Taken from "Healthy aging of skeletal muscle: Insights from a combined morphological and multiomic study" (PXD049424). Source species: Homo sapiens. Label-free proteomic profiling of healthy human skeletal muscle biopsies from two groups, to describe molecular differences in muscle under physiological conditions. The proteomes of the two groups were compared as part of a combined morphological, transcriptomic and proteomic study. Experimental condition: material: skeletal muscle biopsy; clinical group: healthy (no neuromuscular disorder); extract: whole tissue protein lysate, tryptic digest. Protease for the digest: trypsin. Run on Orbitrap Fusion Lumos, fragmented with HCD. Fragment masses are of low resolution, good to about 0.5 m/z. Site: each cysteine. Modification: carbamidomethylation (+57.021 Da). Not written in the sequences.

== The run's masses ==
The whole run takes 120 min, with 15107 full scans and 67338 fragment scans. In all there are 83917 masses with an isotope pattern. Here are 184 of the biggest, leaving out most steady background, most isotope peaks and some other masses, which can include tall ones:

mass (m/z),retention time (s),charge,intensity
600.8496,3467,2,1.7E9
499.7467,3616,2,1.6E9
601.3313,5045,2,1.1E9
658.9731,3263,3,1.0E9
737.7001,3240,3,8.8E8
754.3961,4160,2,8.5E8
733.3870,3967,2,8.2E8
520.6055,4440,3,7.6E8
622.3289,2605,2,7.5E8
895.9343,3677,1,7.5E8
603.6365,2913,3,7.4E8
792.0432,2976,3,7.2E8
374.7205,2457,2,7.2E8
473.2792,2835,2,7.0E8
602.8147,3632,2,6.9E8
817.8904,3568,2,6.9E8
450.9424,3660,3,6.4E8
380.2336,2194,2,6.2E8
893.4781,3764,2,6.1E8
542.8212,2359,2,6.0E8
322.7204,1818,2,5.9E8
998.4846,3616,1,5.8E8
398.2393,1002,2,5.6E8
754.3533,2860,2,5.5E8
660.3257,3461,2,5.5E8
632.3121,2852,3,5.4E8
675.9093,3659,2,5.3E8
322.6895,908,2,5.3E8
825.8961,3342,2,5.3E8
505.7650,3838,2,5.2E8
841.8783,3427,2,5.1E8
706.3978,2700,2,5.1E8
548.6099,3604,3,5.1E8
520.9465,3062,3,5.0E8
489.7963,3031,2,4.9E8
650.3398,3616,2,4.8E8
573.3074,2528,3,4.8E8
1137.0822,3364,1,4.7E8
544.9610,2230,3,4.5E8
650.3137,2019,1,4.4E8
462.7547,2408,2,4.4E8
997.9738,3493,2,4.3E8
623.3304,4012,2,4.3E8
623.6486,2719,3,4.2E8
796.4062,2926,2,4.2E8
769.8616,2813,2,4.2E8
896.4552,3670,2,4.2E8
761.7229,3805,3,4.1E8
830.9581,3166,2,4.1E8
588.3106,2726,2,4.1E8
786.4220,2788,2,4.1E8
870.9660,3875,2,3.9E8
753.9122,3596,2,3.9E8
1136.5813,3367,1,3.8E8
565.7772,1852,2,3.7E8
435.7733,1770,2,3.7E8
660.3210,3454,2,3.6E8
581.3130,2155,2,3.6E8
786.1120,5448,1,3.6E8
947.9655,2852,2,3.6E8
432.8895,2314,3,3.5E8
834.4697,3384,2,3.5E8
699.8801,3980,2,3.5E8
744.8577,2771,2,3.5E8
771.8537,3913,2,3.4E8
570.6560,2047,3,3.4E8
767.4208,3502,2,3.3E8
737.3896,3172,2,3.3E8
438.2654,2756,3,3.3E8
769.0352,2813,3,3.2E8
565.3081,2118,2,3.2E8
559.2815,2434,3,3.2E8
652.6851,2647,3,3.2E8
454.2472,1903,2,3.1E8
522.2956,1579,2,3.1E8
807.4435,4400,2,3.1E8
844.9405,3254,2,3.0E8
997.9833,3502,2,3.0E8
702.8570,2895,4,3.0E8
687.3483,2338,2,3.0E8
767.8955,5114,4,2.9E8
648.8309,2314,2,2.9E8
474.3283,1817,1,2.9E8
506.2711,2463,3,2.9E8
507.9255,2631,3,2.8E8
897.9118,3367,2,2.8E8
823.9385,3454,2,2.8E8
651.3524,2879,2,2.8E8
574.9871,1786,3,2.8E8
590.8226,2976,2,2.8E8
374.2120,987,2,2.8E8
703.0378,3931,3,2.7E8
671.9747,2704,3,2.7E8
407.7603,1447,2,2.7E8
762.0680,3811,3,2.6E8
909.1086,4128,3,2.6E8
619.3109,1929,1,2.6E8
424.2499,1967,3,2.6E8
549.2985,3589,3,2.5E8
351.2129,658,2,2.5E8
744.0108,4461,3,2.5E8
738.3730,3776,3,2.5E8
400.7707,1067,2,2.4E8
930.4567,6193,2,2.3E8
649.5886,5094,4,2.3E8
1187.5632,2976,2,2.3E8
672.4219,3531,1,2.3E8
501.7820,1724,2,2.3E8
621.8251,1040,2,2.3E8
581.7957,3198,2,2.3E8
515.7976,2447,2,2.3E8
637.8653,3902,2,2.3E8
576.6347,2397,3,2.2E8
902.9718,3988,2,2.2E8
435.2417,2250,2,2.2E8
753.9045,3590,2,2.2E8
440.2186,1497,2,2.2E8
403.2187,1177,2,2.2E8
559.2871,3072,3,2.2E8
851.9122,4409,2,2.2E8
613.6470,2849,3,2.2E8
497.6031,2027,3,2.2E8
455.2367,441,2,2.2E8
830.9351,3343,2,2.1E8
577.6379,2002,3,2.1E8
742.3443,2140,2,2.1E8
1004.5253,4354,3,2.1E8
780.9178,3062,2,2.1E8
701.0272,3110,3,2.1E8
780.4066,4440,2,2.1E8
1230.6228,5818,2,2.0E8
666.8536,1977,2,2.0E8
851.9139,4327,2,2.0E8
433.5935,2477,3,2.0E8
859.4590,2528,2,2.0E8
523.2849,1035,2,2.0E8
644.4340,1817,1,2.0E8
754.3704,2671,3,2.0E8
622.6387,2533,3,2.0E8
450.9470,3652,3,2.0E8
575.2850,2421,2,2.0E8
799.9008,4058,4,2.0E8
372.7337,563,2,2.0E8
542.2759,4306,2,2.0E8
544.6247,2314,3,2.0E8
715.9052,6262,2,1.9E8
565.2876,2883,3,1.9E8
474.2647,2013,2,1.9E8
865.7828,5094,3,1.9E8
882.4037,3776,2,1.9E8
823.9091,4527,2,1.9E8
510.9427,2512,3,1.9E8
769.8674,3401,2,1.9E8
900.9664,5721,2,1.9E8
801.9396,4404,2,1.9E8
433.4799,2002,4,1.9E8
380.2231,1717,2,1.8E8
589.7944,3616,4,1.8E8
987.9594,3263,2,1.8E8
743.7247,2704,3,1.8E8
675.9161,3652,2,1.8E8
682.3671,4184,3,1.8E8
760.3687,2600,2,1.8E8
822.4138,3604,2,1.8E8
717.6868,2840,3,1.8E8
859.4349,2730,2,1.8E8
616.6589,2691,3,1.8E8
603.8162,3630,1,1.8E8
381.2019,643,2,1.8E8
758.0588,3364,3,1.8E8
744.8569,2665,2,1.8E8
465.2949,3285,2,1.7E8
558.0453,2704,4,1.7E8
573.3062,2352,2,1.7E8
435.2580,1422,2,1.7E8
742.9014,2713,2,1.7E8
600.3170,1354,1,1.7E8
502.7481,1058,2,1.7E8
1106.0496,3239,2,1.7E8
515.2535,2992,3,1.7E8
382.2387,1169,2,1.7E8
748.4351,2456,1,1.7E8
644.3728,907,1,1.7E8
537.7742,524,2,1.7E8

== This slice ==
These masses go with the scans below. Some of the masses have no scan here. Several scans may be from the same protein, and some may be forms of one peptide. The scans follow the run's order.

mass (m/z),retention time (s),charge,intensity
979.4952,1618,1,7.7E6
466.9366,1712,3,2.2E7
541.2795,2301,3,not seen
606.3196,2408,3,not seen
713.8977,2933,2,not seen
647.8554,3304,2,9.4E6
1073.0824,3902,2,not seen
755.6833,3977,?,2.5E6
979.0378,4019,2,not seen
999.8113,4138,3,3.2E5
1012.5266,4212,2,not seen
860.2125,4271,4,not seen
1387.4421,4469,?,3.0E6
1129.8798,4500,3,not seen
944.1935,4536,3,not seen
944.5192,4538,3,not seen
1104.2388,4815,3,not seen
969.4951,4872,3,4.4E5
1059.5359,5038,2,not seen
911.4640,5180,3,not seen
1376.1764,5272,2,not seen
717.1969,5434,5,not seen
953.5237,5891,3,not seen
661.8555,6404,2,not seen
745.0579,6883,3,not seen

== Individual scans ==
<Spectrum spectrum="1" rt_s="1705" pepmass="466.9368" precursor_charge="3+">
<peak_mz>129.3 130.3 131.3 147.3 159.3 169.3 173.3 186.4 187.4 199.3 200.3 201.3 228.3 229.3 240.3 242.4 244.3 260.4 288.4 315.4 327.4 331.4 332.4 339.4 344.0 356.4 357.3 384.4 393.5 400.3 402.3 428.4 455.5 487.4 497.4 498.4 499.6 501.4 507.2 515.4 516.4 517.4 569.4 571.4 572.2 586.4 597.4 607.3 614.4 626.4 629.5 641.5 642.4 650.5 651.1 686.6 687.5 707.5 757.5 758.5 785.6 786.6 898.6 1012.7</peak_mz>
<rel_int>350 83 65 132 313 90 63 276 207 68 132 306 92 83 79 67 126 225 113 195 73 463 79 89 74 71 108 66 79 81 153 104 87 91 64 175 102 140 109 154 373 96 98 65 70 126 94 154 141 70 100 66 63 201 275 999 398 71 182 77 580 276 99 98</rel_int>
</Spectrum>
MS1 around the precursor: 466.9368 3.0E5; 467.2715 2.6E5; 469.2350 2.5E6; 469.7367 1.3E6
Candidate: VSAENIVGIGKPSK (prob. 0.99)
Peak identities: y1-H2O (129.3) | y1 (147.3) | a2 (159.3) | b2-H2O (169.3) | b3-H2O (240.3) | y6²⁺ (315.4) | y3 (331.4) | y7²⁺ (344.0) | b7²⁺ (357.3) | y8-H2O²⁺ (384.4) | y8²⁺ (393.5) | b5 (501.4) | y10²⁺ (507.2) | y5 (516.4) | y5+i (517.4) | y11²⁺ (571.4) | a6 (586.4) | b6-NH3 (597.4) | y12²⁺ (607.3) | b6 (614.4) | y6 (629.5) | y13-H2O²⁺ (641.5) | y13²⁺ (650.5) | y7 (686.6) | y7+i (687.5) | y8 (785.6) | y8+i (786.6) | y9 (898.6) | y10 (1012.7)

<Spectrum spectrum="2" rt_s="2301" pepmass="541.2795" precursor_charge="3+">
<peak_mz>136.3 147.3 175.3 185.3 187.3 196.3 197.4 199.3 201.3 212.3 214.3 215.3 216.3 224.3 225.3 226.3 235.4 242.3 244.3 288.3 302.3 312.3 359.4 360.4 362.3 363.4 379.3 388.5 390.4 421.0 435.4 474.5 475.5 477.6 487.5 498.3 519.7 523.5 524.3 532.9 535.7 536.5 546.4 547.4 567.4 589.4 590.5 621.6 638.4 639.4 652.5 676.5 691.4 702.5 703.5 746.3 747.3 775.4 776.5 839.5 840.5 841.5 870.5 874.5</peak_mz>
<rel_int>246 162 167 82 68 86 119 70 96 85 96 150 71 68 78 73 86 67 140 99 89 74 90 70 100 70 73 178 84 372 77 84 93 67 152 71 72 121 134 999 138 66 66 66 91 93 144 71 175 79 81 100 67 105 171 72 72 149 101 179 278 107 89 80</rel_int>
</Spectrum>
Candidate: [Formyl]-YKDTIVVHAGESFK (prob. 0.75); or YK[Formyl]DTIVVHAGESFK (prob. 0.10)
Peak identities (best match): immonium Y (136.3) | y1 (147.3) | b2-H2O (302.3) | y7-H2O²⁺ (379.3) | y7²⁺ (388.5) | b3 (435.4) | y9²⁺ (487.5) | y5 (567.4) | y6 (638.4) | y6+i (639.4) | y7 (775.4) | y8 (874.5)

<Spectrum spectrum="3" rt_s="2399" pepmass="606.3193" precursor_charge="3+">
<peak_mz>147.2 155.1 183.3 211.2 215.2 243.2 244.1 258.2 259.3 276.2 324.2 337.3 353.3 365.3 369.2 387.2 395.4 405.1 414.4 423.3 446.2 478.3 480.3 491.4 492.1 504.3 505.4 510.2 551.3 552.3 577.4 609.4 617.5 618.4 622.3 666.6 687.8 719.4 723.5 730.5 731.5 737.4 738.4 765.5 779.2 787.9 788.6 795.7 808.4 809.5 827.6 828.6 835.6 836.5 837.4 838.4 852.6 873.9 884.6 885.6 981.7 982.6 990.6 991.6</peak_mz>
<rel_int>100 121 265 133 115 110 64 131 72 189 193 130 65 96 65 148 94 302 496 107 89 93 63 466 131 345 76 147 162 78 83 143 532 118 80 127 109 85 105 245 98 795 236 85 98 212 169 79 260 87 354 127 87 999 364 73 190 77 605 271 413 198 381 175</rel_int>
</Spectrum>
Candidate: AGVGEHADVPGPIIVEEK (prob. 0.99)
Peak identities: y1 (147.2) | y2-H2O (258.2) | y2 (276.2) | b8²⁺ (369.2) | y3-H2O (387.2) | y7²⁺ or b5 (414.4) | y9²⁺ (491.4) | y4 (504.3) | y4+i (505.4) | b6 (551.3) | b6+i (552.3) | y5 (617.5) | y5+i (618.4) | b7 (622.3) | b8-H2O (719.4) | y6 (730.5) | y6+i (731.5) | b8 (737.4) | b8+i (738.4) | y15²⁺ (795.7) | y7 (827.6) | y7+i (828.6) | b9 (836.5) | b9+i (837.4) | y17²⁺ (873.9) | y8 (884.6) | y8+i (885.6) | y9 (981.7) | y9+i (982.6) | b11 (990.6) | b11+i (991.6)

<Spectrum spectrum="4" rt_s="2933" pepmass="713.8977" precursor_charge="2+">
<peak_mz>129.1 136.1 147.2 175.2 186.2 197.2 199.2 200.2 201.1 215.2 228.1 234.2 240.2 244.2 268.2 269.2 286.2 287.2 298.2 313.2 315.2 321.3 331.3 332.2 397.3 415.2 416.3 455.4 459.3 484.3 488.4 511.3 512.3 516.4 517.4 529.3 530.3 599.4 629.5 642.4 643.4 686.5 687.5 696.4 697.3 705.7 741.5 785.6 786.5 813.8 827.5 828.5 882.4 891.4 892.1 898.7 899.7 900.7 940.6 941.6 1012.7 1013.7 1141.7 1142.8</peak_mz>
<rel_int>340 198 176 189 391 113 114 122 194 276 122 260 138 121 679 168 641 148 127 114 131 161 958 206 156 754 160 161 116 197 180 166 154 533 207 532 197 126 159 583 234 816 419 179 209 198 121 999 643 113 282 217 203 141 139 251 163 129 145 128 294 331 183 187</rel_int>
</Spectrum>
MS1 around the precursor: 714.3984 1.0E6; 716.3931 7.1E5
Relative to scan 1, this peptide measures about 27.99 Da heavier. Recurring here: scan 1's y1, y3, y5, y6, y7, y8, y9 and y10. Shifted by that mass: scan 1's b5 to 529.3, b6 to 642.4.
Candidate: [Formyl]-VSAENIVGIGKPSK (prob. 0.85)
Peak identities: y1-H2O (129.1) | y1 (147.2) | b2-H2O (197.2) | b2 (215.2) | y2 (234.2) | b3-H2O (268.2) | b3 (286.2) | y3-H2O (313.2) | y3 (331.3) | b4-H2O (397.3) | b4 (415.2) | b4+i (416.3) | y4 (459.3) | b5-H2O (511.3) | y5 (516.4) | y5+i (517.4) | b5 (529.3) | b5+i (530.3) | y6 (629.5) | b6 (642.4) | b6+i (643.4) | y7 (686.5) | y7+i (687.5) | b7 (741.5) | y8 (785.6) | y8+i (786.5) | y9 (898.7) | y9+i (899.7) | a10 (940.6) | y10 (1012.7) | y11 (1141.7)

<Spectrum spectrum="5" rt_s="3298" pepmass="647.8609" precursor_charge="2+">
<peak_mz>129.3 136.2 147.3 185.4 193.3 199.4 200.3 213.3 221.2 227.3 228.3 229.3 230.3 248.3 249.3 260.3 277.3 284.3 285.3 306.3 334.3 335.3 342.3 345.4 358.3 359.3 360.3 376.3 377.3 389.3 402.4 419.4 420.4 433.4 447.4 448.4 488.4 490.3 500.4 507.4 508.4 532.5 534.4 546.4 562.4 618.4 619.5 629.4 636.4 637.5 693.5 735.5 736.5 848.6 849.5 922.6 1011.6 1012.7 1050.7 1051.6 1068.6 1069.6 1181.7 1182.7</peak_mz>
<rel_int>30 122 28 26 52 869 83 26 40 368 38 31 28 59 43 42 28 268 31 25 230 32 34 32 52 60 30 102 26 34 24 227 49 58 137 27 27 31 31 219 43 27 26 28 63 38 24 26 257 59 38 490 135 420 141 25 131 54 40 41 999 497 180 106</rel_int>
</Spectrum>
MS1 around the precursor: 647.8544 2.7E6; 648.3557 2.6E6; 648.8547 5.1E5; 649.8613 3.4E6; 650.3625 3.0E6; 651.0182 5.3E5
Candidate: ILGYIVEMQTK (prob. 0.99)
Peak identities: y1-H2O (129.3) | immonium Y (136.2) | y1 (147.3) | a2 (199.4) | b2 (227.3) | y2 (248.3) | b3 (284.3) | y3-H2O (358.3) | y3 (376.3) | y3+i (377.3) | a4 (419.4) | b4 (447.4) | b4+i (448.4) | y4-NH3 (490.3) | y4 (507.4) | y4+i (508.4) | a5 (532.5) | y5-H2O (618.4) | y5 (636.4) | y5+i (637.5) | y6 (735.5) | y6+i (736.5) | y7 (848.6) | y7+i (849.5) | y8 (1011.6) | y8+i (1012.7) | y9-H2O (1050.7) | y9-NH3 (1051.6) | y9 (1068.6) | y9+i (1069.6) | y10 (1181.7) | y10+i (1182.7)

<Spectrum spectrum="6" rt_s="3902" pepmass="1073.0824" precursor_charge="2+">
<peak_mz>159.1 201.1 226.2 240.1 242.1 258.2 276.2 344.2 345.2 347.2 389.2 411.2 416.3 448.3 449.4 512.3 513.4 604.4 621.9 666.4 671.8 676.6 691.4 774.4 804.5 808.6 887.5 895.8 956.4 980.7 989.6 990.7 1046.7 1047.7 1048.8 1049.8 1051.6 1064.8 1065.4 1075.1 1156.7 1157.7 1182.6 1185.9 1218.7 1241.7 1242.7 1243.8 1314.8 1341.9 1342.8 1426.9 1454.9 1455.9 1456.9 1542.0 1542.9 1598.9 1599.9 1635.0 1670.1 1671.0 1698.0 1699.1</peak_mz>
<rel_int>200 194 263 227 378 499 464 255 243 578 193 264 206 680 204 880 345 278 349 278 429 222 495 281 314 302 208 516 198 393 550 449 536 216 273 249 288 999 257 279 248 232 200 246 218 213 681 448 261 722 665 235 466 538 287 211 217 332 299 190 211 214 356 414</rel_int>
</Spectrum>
Candidate: [Formyl]-VLDRPGPPEGPVVISGVTAEK (prob. 0.65)
Peak identities: y2-H2O (258.2) | y2 (276.2) | y3 (347.2) | y4 (448.3) | y4+i (449.4) | b4 (512.3) | b4+i (513.4) | y6 (604.4) | b12²⁺ (621.9) | b6 (666.4) | y7 (691.4) | y8 (804.5) | y18²⁺ (895.8) | b9 (989.6) | b10 (1046.7) | b10+i (1047.7) | y12 (1156.7) | b12 (1242.7) | b12+i (1243.8) | b13 (1341.9) | b13+i (1342.8) | a14 (1426.9) | b14 (1454.9) | b15 (1542.0) | b15+i (1542.9) | b16 (1598.9) | b16+i (1599.9) | b17 (1698.0) | b17+i (1699.1)

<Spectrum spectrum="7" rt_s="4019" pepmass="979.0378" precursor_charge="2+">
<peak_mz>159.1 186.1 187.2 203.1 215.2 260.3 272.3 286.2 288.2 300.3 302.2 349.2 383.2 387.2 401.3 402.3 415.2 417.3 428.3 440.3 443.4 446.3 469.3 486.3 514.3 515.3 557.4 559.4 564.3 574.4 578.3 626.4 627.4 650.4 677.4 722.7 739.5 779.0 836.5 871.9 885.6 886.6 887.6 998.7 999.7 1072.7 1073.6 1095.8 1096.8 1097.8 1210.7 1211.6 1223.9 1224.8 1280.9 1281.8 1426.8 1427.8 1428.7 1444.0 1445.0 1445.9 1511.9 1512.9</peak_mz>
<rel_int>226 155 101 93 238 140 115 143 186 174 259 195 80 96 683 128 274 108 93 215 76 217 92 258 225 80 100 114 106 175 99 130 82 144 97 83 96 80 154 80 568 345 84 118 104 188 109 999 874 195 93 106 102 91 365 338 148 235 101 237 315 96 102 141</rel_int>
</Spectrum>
Candidate: VDADIYGKPIPTIQWIK (prob. 0.99)
Peak identities: immonium W (159.1) | b2 (215.2) | y2 (260.3) | b3 (286.2) | b4-H2O (383.2) | b4 (401.3) | b4+i (402.3) | y3-H2O (428.3) | y3 (446.3) | a5 (486.3) | b5 (514.3) | b5+i (515.3) | y4-NH3 (557.4) | y4 (574.4) | b6 (677.4) | y12²⁺ (722.7) | y13²⁺ (779.0) | y14²⁺ (836.5) | y7 (885.6) | y7+i (886.6) | y8 (998.7) | b10 (1072.7) | b10+i (1073.6) | y9 (1095.8) | y9+i (1096.8) | y10 (1223.9) | y10+i (1224.8) | y11 (1280.9) | y11+i (1281.8) | y12 (1444.0) | b14 (1511.9)

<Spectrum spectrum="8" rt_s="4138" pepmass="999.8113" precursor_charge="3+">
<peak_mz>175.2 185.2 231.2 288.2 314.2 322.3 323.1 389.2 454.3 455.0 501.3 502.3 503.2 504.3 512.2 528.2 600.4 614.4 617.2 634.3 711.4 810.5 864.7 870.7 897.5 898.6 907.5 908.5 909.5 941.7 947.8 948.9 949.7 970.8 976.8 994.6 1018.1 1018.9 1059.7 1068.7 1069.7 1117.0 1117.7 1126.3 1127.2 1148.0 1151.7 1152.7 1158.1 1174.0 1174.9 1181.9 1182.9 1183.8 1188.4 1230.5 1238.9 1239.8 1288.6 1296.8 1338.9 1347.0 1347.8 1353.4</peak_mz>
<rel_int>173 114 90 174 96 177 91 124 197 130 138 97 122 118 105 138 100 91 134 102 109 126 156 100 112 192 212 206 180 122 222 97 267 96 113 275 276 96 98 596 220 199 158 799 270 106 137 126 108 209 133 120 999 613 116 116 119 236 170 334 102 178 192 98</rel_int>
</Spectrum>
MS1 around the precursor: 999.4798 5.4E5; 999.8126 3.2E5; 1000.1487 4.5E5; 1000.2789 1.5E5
Candidate: no confident match

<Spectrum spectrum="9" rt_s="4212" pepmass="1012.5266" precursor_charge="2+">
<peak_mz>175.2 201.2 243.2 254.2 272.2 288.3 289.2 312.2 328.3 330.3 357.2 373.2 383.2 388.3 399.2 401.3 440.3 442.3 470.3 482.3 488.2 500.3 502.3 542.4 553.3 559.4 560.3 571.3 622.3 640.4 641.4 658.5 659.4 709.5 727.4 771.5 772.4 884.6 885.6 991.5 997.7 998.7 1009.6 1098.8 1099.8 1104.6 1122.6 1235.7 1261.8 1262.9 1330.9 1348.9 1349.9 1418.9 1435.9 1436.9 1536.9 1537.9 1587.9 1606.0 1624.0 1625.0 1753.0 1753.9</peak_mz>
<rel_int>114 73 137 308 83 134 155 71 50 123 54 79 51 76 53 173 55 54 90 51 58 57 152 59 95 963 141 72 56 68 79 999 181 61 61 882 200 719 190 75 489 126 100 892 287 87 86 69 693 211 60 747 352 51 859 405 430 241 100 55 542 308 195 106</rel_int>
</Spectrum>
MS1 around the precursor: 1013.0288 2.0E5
Candidate: ASIESTSSYTLLIVGNVNR (prob. 0.90)
Peak identities: y1 (175.2) | b3-H2O (254.2) | b3 or y2-NH3 (272.2) | y2 (289.2) | a4 (373.2) | b4-H2O (383.2) | y3 (388.3) | b4 (401.3) | b5-H2O (470.3) | b5 (488.2) | y4 (502.3) | y5-NH3 (542.4) | y5 (559.4) | y5+i (560.3) | b6-H2O (571.3) | y6-H2O (640.4) | y6-NH3 (641.4) | y6 (658.5) | y6+i (659.4) | y13-H2O²⁺ (709.5) | y7 (771.5) | y7+i (772.4) | y8 (884.6) | y8+i (885.6) | y9 (997.7) | y9+i (998.7) | b10-H2O (1009.6) | y10 (1098.8) | y10+i (1099.8) | b11-H2O (1122.6) | b12-H2O (1235.7) | y11 (1261.8) | y11+i (1262.9) | y12-H2O (1330.9) | y12 (1348.9) | y12+i (1349.9) | y13-NH3 (1418.9) | y13 (1435.9) | y13+i (1436.9) | y14 (1536.9) | y14+i (1537.9) | y15-H2O (1606.0) | y15 (1624.0) | y15+i (1625.0) | y16 (1753.0) | y16+i (1753.9)

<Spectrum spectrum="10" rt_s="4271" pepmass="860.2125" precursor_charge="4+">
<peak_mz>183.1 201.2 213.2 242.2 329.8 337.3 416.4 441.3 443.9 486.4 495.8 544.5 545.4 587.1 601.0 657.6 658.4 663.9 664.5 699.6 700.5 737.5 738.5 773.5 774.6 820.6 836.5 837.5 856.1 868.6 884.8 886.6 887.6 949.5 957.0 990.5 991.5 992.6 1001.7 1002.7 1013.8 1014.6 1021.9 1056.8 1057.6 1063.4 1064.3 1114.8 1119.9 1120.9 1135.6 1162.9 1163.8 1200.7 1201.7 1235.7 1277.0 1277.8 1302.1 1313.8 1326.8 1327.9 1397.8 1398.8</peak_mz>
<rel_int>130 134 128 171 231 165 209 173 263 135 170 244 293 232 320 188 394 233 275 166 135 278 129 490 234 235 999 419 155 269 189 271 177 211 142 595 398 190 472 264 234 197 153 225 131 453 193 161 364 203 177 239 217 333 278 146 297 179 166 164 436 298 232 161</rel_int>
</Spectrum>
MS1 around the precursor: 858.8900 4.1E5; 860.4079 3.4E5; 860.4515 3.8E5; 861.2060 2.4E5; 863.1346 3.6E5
Compared with scan 3, this peptide measures about 1620.88 Da heavier. The peaks in common include scan 3's b8, b9 and b11. Shifted by that mass, divided by the ion's charge: scan 3's y9²⁺ to 1302.1 (y23²⁺ here).
Candidate: AGVGEHADVPGPIIVEEKLEAPDIDLDLELRK (prob. 0.99)
Peak identities: y5²⁺ (329.8) | y3 (416.4) | y7²⁺ (443.9) | b11²⁺ (495.8) | b12²⁺ (544.5) | y4 (545.4) | b13²⁺ (601.0) | b14²⁺ (657.6) | y5 (658.4) | y12²⁺ (699.6) | b8 (737.5) | b8+i (738.5) | y6 (773.5) | y6+i (774.6) | y14²⁺ (820.6) | b9 (836.5) | b9+i (837.5) | p-H2O⁴⁺ (856.1) | y7-H2O or y23³⁺ (868.6) | y7 (886.6) | y7+i (887.6) | b11 (990.5) | b11+i (991.5) | y8 (1001.7) | y8+i (1002.7) | y17²⁺ (1013.8) | b21²⁺ (1056.8) | y18²⁺ (1063.4) | y9 (1114.8) | y19²⁺ (1119.9) | b23²⁺ (1162.9) | b13 (1200.7) | b13+i (1201.7) | b25²⁺ (1277.0) | y23²⁺ (1302.1) | b14 (1313.8) | y11 (1326.8) | y11+i (1327.9) | y12 (1397.8) | y12+i (1398.8)

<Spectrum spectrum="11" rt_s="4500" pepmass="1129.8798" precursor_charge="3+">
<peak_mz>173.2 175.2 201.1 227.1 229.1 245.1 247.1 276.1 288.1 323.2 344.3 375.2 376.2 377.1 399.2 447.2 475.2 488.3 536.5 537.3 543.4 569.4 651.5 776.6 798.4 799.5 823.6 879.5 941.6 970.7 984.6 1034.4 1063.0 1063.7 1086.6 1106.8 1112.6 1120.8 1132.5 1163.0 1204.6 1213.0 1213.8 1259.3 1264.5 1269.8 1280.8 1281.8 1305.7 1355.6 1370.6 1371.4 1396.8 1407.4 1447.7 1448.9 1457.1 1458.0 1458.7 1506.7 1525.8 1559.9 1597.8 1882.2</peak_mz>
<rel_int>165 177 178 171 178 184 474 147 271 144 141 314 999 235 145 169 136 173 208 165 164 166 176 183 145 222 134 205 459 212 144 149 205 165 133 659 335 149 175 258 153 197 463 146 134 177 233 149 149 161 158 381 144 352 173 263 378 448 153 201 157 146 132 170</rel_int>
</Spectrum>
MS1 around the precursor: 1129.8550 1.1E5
Candidate: MDEVTADSITLSWGPPKYDGGSSINN[Deamidated]YIVEK (prob. 0.30); or MDEVTADSITLSWGPPKYDGGSSIN[Deamidated]NYIVEK (prob. 0.15)
Peak identities (best match): b2-H2O (229.1) | b2 (247.1) | y2 (276.1) | y3 (375.2) | b3 (376.2) | b3+i (377.1) | a4 (447.2) | b4 (475.2) | y4 (488.3) | y5 (651.5) | y17²⁺ (941.6) | y19²⁺ (1063.0) | y20²⁺ (1106.8) | y21²⁺ (1163.0) | y22-H2O²⁺ (1204.6) | y22²⁺ (1213.8) | y12-NH3 (1264.5) | y25²⁺ (1371.4) | y13 (1396.8) | y27²⁺ (1457.1) | b14 (1506.7)

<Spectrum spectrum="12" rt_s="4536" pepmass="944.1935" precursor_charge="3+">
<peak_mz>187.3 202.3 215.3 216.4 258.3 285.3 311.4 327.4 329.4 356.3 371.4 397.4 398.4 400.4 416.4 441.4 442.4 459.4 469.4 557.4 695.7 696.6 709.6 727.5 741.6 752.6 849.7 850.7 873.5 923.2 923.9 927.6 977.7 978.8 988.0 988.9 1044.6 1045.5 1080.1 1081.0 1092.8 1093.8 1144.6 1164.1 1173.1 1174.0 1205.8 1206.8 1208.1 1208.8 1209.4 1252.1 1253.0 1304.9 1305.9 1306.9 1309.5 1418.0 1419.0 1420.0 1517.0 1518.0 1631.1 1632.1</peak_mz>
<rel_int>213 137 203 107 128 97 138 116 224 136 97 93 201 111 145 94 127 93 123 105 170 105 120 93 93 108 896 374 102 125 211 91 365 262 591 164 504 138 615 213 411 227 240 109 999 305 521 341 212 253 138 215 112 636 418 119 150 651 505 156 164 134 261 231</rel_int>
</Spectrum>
Candidate: LTNSAGEAIETLNVIVLDKPGPPTGPVK (prob. 0.99)
Peak identities: a2 (187.3) | b2 (215.3) | b3 (329.4) | b4-H2O (398.4) | y4 (400.4) | b4 (416.4) | a5 (459.4) | b5-H2O (469.4) | y7 (695.7) | y14²⁺ (709.6) | b8-NH3 (727.5) | y8 (752.6) | y9 (849.7) | y9+i (850.7) | y18²⁺ (923.2) | b18²⁺ (927.6) | y10 (977.7) | y10+i (978.8) | y19²⁺ (988.0) | y20²⁺ (1044.6) | y21²⁺ (1080.1) | y11 (1092.8) | y11+i (1093.8) | y22²⁺ (1144.6) | y23²⁺ (1173.1) | y12 (1205.8) | y12+i (1206.8) | y25²⁺ (1252.1) | y13 (1304.9) | y13+i (1305.9) | y14 (1418.0) | y14+i (1419.0) | y15 (1517.0) | y15+i (1518.0) | y16 (1631.1) | y16+i (1632.1)

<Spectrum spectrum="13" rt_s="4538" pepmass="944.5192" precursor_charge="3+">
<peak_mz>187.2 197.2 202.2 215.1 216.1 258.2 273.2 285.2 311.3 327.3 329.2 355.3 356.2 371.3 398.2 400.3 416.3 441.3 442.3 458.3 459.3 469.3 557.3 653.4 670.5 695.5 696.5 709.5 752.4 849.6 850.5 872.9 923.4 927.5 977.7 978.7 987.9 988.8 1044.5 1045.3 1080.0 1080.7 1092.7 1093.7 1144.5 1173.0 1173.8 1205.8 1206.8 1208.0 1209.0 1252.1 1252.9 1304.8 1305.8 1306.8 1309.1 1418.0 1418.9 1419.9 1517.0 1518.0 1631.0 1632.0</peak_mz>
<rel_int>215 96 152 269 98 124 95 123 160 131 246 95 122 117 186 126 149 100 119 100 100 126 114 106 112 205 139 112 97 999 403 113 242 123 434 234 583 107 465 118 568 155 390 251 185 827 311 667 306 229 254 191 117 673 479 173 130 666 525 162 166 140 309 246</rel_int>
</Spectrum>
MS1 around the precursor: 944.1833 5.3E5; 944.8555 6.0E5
Compared with scan 12, the neutral mass is about 0.98 Da heavier. The peaks in common include scan 12's y14²⁺, y15, y19²⁺, y20²⁺, y21²⁺, y22²⁺, y23²⁺ and y25²⁺.
Candidate: LTNSAGEAIETLN[Deamidated]VIVLDKPGPPTGPVK (prob. 0.80)
Peak identities: a2 (187.2) | b2-H2O (197.2) | b2 (215.1) | b3-H2O (311.3) | b3 (329.2) | b4-H2O (398.2) | y4 (400.3) | b4 (416.3) | a5 (459.3) | b5-H2O (469.3) | y7 (695.5) | y14²⁺ (709.5) | y8 (752.4) | y9 (849.6) | y9+i (850.5) | y10 (977.7) | y10+i (978.7) | y19²⁺ (987.9) | y20²⁺ (1044.5) | y21²⁺ (1080.0) | y11 (1092.7) | y11+i (1093.7) | y22²⁺ (1144.5) | y23²⁺ (1173.0) | y12 (1205.8) | y12+i (1206.8) | y24²⁺ (1209.0) | y25²⁺ (1252.1) | y13 (1304.8) | y13+i (1305.8) | y26²⁺ (1309.1) | y14 (1418.0) | y14+i (1418.9) | y15 (1517.0) | y15+i (1518.0)

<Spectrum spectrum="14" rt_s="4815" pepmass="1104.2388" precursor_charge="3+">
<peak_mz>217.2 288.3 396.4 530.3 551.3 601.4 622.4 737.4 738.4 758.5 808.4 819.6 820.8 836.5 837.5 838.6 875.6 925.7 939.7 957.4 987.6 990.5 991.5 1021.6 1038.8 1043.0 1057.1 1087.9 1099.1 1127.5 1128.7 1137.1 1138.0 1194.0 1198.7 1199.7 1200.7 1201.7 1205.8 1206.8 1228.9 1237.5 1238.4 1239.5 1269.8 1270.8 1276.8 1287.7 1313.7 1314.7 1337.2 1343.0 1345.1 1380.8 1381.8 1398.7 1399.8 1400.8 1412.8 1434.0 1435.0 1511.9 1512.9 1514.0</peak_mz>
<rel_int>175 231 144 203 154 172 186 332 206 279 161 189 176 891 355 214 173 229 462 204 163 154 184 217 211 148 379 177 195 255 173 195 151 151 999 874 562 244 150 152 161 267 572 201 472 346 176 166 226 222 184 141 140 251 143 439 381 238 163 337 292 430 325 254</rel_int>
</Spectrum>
Candidate: none found

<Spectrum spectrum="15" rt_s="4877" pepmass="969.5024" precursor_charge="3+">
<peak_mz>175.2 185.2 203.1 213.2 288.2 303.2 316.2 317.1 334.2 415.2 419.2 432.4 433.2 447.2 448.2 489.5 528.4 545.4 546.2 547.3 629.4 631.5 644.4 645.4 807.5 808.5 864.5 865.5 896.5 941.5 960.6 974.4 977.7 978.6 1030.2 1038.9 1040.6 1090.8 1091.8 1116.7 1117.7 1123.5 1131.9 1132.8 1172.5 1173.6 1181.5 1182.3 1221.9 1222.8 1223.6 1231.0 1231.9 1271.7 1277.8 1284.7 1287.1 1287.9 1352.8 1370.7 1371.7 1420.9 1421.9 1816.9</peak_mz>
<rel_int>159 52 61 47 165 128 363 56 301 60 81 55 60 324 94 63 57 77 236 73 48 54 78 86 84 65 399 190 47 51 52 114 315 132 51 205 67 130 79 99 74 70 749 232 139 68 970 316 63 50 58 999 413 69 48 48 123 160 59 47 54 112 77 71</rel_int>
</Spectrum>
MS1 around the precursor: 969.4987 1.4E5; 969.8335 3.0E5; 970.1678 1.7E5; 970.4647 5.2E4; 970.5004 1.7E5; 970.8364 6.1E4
Candidate: DSMIVVWERPASDGGSEILGYVLEKR (prob. 0.99)
Peak identities: y1 (175.2) | b2-H2O (185.2) | b2 (203.1) | y2 (303.2) | b3-H2O (316.2) | b3 (334.2) | y3-NH3 (415.2) | a4 (419.2) | y3 (432.4) | b4 (447.2) | b4+i (448.2) | y8²⁺ (489.5) | y4 (545.4) | b5 (546.2) | b5+i (547.3) | y5 (644.4) | b6 (645.4) | y6 (807.5) | y7 (864.5) | y7+i (865.5) | b8 (960.6) | y18²⁺ (974.4) | y8 (977.7) | y8+i (978.6) | y19²⁺ (1038.9) | y9 (1090.8) | y9+i (1091.8) | b9 (1116.7) | b9+i (1117.7) | y20²⁺ or b21²⁺ (1131.9) | y21²⁺ or b22²⁺ (1181.5) | y22²⁺ (1231.0) | b11 (1284.7) | y23²⁺ (1287.1) | y24²⁺ (1352.8) | b12 (1371.7) | y13 (1420.9) | y13+i (1421.9) | b17 (1816.9)

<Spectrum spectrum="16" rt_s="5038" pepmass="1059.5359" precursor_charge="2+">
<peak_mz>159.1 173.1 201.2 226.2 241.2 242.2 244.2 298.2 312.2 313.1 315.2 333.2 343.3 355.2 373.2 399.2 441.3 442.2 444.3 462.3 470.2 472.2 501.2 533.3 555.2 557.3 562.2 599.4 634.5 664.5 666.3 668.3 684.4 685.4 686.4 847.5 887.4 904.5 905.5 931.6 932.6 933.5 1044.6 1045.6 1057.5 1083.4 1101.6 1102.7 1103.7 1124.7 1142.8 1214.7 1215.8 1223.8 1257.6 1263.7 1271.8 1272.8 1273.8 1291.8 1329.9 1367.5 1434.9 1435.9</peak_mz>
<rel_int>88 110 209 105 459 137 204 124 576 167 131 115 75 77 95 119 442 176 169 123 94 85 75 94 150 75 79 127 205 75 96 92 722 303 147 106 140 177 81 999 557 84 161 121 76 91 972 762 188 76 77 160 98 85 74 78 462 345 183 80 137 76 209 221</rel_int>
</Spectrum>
Candidate: [Formyl]-VLAENEYGIGLPAETAESVK (prob. 0.90)
Peak identities: b2 (241.2) | b3 (312.2) | y3-H2O (315.2) | y3 (333.2) | b4 (441.3) | b4+i (442.2) | y4 (462.3) | y5 (533.3) | b5 (555.2) | y6 (634.5) | b6-H2O (666.3) | b6 (684.4) | b6+i (685.4) | b7 (847.5) | b8-NH3 (887.4) | b8 (904.5) | b8+i (905.5) | y9 (931.6) | y9+i (932.6) | y10 (1044.6) | y10+i (1045.6) | b10-NH3 (1057.5) | y11 (1101.6) | y11+i (1102.7) | y12 (1214.7) | y12+i (1215.8) | y13 (1271.8) | y13+i (1272.8) | y14 (1434.9) | y14+i (1435.9)

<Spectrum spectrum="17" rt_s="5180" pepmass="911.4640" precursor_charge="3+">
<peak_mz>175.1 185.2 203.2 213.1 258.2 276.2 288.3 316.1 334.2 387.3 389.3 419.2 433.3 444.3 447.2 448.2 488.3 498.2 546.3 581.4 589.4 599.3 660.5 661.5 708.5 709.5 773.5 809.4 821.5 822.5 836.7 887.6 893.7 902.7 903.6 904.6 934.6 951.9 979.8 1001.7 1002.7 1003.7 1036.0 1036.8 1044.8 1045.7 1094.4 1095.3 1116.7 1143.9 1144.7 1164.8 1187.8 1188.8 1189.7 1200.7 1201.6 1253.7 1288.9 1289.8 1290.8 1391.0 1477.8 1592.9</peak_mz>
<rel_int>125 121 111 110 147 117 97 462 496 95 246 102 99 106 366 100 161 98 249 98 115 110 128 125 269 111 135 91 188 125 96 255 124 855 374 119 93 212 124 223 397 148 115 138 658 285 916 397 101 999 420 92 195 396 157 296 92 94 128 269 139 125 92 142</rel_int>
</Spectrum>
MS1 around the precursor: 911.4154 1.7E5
Candidate: DSMIVVWERPASDGGSE[Dehydrated]ILGYVLEK (prob. 0.35); or DSMIVVWERPASD[Dehydrated]GGSEILGYVLEK (prob. 0.25); or DSMIVVWERPASDGGS[Dehydrated]EILGYVLEK (prob. 0.15); or DSMIVVWERPAS[Dehydrated]DGGSEILGYVLEK (prob. 0.10)
Peak identities (best match): a2 (175.1) | b2-H2O (185.2) | b2 (203.2) | y2-H2O (258.2) | y2 (276.2) | b3-H2O (316.1) | b3 (334.2) | y3 (389.3) | a4 (419.2) | b4 (447.2) | b4+i (448.2) | y4 (488.3) | b5 (546.3) | y6 (708.5) | y6+i (709.5) | y16²⁺ (809.4) | y7 (821.5) | y7+i (822.5) | y8 (934.6) | y18²⁺ (951.9) | y19²⁺ (1044.8) | y9 (1045.7) | y20²⁺ (1094.4) | b9 (1116.7) | y21²⁺ (1143.9) | y11 (1189.7)

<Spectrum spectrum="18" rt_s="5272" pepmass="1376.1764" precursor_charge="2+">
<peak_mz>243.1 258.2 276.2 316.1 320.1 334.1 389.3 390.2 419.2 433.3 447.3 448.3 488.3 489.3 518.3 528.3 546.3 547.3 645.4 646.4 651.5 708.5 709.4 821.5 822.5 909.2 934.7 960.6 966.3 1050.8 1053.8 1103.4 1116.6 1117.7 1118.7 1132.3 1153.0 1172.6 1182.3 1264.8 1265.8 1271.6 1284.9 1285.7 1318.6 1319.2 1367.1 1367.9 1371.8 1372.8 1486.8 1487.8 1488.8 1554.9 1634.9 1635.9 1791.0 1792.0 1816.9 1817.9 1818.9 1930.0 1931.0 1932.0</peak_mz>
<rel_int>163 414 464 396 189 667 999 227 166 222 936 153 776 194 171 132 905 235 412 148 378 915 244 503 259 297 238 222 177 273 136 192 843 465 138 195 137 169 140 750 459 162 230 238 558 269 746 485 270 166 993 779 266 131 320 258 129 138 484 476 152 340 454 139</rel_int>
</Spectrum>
Candidate: no reliable match

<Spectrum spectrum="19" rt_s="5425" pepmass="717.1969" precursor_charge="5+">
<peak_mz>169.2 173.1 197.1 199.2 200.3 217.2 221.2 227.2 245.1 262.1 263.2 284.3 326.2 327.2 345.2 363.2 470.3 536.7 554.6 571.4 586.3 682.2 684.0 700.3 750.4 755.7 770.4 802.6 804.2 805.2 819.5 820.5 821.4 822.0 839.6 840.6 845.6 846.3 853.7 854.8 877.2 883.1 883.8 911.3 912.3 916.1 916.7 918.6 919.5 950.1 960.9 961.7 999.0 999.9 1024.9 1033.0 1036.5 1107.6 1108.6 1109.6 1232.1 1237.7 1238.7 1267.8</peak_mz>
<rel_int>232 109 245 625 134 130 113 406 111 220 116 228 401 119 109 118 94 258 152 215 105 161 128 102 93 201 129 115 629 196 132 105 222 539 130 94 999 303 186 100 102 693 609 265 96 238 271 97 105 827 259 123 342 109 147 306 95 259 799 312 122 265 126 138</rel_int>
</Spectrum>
Candidate: LLFNTFTVLAGEDLKVDVPFIGRPTPAVTWHK (prob. 0.99)
Peak identities: a2 (199.2) | b2 (227.2) | y2 (284.3) | y4 or b5-H2O (571.4) | y13²⁺ (755.7) | y21³⁺ (802.6) | y14²⁺ (804.2) | b7-H2O (819.5) | y7-NH3 or y22³⁺ (821.4) | y23³⁺ (845.6) | y15²⁺ (853.7) | y24³⁺ (883.1) | y16²⁺ (911.3) | b8-H2O (918.6) | b8-NH3 (919.5) | y17²⁺ (960.9) | y18²⁺ (1024.9) | y9 (1036.5) | y22²⁺ (1232.1)

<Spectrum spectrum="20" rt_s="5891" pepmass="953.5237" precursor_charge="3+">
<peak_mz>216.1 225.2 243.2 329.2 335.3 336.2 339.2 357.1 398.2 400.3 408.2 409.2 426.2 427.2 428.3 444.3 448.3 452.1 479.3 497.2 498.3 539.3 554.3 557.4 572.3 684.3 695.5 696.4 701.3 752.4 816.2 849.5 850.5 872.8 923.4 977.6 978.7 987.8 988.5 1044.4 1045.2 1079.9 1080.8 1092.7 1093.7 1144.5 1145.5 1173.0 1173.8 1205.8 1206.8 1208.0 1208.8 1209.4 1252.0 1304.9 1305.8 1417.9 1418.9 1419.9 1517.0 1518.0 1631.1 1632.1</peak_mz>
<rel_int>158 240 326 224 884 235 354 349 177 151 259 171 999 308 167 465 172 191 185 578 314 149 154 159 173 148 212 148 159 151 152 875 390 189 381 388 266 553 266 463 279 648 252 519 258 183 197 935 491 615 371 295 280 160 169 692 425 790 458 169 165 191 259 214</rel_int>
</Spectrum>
Relative to scan 12, the neutral mass is about 27.99 Da heavier. Shared peaks include that scan's y16, y18²⁺, y19²⁺, y20²⁺, y21²⁺, y22²⁺, y23²⁺ and y25²⁺. Moved by the same mass: that scan's b2 to 243.2, b3 to 357.1, b4 to 444.3.
Candidate: [Formyl]-LTNSAGEAIETLNVIVLDKPGPPTGPVK (prob. 0.60); or LT[Formyl]NSAGEAIETLNVIVLDKPGPPTGPVK (prob. 0.15)
Peak identities (best match): b2-H2O (225.2) | b2 (243.2) | a3 (329.2) | b3 (357.1) | y4 (400.3) | b4-H2O (426.2) | b4-H2O+i (427.2) | b4 (444.3) | b5-H2O (497.2) | b6-H2O (554.3) | b6 (572.3) | b7-NH3 (684.3) | y7 (695.5) | b7 (701.3) | y8 (752.4) | y16²⁺ (816.2) | y9 (849.5) | y9+i (850.5) | y17²⁺ (872.8) | y18²⁺ (923.4) | y10 (977.6) | y10+i (978.7) | y19²⁺ (987.8) | y20²⁺ (1044.4) | y21²⁺ (1079.9) | y11 (1092.7) | y11+i (1093.7) | y22²⁺ (1144.5) | y23²⁺ (1173.0) | y12 (1205.8) | y12+i (1206.8) | y24²⁺ (1208.0) | y25²⁺ (1252.0) | y13 (1304.9) | y13+i (1305.8) | y14 (1417.9) | y14+i (1418.9) | y15 (1517.0) | y15+i (1518.0) | y16 (1631.1) | y16+i (1632.1)

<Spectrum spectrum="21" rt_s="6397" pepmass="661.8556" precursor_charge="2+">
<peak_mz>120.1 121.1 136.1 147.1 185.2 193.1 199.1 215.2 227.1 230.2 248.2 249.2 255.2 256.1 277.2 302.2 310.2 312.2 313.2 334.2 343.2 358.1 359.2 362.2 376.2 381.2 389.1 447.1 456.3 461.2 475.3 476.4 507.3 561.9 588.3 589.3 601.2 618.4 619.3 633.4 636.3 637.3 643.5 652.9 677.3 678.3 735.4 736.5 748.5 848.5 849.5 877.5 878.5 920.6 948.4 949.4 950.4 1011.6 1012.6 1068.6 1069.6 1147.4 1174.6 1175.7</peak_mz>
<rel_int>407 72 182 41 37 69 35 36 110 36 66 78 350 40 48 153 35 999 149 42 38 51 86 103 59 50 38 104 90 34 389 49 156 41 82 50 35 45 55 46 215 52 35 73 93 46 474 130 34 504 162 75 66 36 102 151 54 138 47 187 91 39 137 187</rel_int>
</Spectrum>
Compared with scan 5, this peptide measures about 27.99 Da heavier. Shared peaks include that scan's y2, y3, y4, y5, y6, y7, y8 and y9. Moved by the same mass: that scan's b2 to 255.2, b3 to 312.2, b4 to 475.3.
Candidate: [Formyl]-ILGYIVEMQTK (prob. 0.90)
Peak identities: immonium Y (136.1) | y1 (147.1) | a2 (227.1) | y2-H2O (230.2) | y2 (248.2) | b2 (255.2) | b3 (312.2) | y3-H2O (358.1) | y3-NH3 or y6-H2O²⁺ (359.2) | y3 (376.2) | b4 (475.3) | b4+i (476.4) | y4 (507.3) | b5 (588.3) | y5-H2O (618.4) | y5-NH3 (619.3) | y5 (636.3) | y5+i (637.3) | p-H2O²⁺ (652.9) | y6 (735.4) | y6+i (736.5) | y7 (848.5) | y7+i (849.5) | y8 (1011.6) | y8+i (1012.6) | y9 (1068.6) | y9+i (1069.6)

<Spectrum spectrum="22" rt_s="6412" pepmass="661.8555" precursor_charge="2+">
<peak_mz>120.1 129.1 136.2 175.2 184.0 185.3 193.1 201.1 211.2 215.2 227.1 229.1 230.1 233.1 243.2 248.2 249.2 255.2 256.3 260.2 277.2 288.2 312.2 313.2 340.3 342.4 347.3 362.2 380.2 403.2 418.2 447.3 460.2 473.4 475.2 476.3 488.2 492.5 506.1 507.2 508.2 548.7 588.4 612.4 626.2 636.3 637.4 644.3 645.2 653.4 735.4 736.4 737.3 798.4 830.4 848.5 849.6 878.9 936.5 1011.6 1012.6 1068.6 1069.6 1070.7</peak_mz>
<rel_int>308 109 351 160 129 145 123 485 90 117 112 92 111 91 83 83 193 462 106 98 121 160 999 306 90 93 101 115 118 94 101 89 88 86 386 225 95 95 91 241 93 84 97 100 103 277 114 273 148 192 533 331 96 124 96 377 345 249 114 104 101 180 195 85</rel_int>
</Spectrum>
Same precursor as scan 21 and at about the same time. Recurring here: scan 21's b5, y2, y4, y5, y6, y7, y8 and y9.
Candidate: [Formyl]-ILGYIVEMQTK (prob. 0.90)
Peak identities: y1-H2O (129.1) | immonium Y (136.2) | y2 (248.2) | b2 (255.2) | b3 (312.2) | a4 (447.3) | b4 (475.2) | y4 (507.2) | y4+i (508.2) | b5 (588.4) | y5 (636.3) | y5+i (637.4) | y6 (735.4) | y6+i (736.4) | b7-H2O (798.4) | y7-H2O (830.4) | y7 (848.5) | y8 (1011.6) | y9 (1068.6)

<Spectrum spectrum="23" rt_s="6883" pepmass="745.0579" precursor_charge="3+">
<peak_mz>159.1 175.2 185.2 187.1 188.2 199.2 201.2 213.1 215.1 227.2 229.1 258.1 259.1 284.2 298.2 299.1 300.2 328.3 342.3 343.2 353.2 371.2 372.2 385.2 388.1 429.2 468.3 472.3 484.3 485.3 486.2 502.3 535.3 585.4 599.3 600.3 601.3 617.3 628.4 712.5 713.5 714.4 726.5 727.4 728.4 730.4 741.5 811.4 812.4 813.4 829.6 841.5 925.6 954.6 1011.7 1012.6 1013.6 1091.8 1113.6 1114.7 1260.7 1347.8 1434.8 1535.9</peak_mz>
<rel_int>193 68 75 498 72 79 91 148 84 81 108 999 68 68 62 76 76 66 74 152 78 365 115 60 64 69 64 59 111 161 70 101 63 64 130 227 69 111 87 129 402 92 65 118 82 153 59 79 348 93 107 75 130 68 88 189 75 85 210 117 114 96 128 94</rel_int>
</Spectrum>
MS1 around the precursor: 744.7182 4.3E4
Candidate: no confident match

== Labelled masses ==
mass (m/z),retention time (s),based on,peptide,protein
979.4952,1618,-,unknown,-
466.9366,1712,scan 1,VSAENIVGIGKPSK,TTN
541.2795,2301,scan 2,[Formyl]-YKDTIVVHAGESFK (site uncertain),TTN
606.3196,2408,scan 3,AGVGEHADVPGPIIVEEK,TTN
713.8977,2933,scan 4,[Formyl]-VSAENIVGIGKPSK,TTN
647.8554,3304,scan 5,ILGYIVEMQTK,TTN
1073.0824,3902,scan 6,[Formyl]-VLDRPGPPEGPVVISGVTAEK (uncertain),"TTN, if the peptide is right"
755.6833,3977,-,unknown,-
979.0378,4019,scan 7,VDADIYGKPIPTIQWIK,TTN
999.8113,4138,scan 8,unknown,-
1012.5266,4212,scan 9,ASIESTSSYTLLIVGNVNR,TTN
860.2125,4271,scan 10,AGVGEHADVPGPIIVEEKLEAPDIDLDLELRK,TTN
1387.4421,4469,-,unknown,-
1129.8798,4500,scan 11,MDEVTADSITLSWGPPKYDGGSSINN[Deamidated]YIVEK (only a guess),"TTN, if the peptide is right"
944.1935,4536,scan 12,LTNSAGEAIETLNVIVLDKPGPPTGPVK,TTN
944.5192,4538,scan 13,LTNSAGEAIETLN[Deamidated]VIVLDKPGPPTGPVK (uncertain),"TTN, if the peptide is right"
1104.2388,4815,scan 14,unknown,-
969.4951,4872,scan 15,DSMIVVWERPASDGGSEILGYVLEKR,TTN
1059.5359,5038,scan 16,[Formyl]-VLAENEYGIGLPAETAESVK,TTN
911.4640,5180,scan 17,DSMIVVWERPASDGGSE[Dehydrated]ILGYVLEK (site uncertain),TTN
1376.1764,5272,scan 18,unknown,-
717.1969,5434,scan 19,LLFNTFTVLAGEDLKVDVPFIGRPTPAVTWHK,TTN
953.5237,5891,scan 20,[Formyl]-LTNSAGEAIETLNVIVLDKPGPPTGPVK (uncertain),"TTN, if the peptide is right"
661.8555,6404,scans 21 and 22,[Formyl]-ILGYIVEMQTK,TTN
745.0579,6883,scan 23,unknown,-

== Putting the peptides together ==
- Scans 1, 2, 3, 4, 5, 7, 9, 10, 12, 15, 16, 17, 19, 21 and 22: 12 peptides of Titin (TTN, Q8WZ42). These scans cover residues 22832-22850, 22952-22971, 23007-23017, 23079-23110, 23149-23176, 23342-23355, 23476-23506, 23678-23703 and 23846-23877 of its 34350 residues. Scans 6, 11, 13 and 20 may belong here too.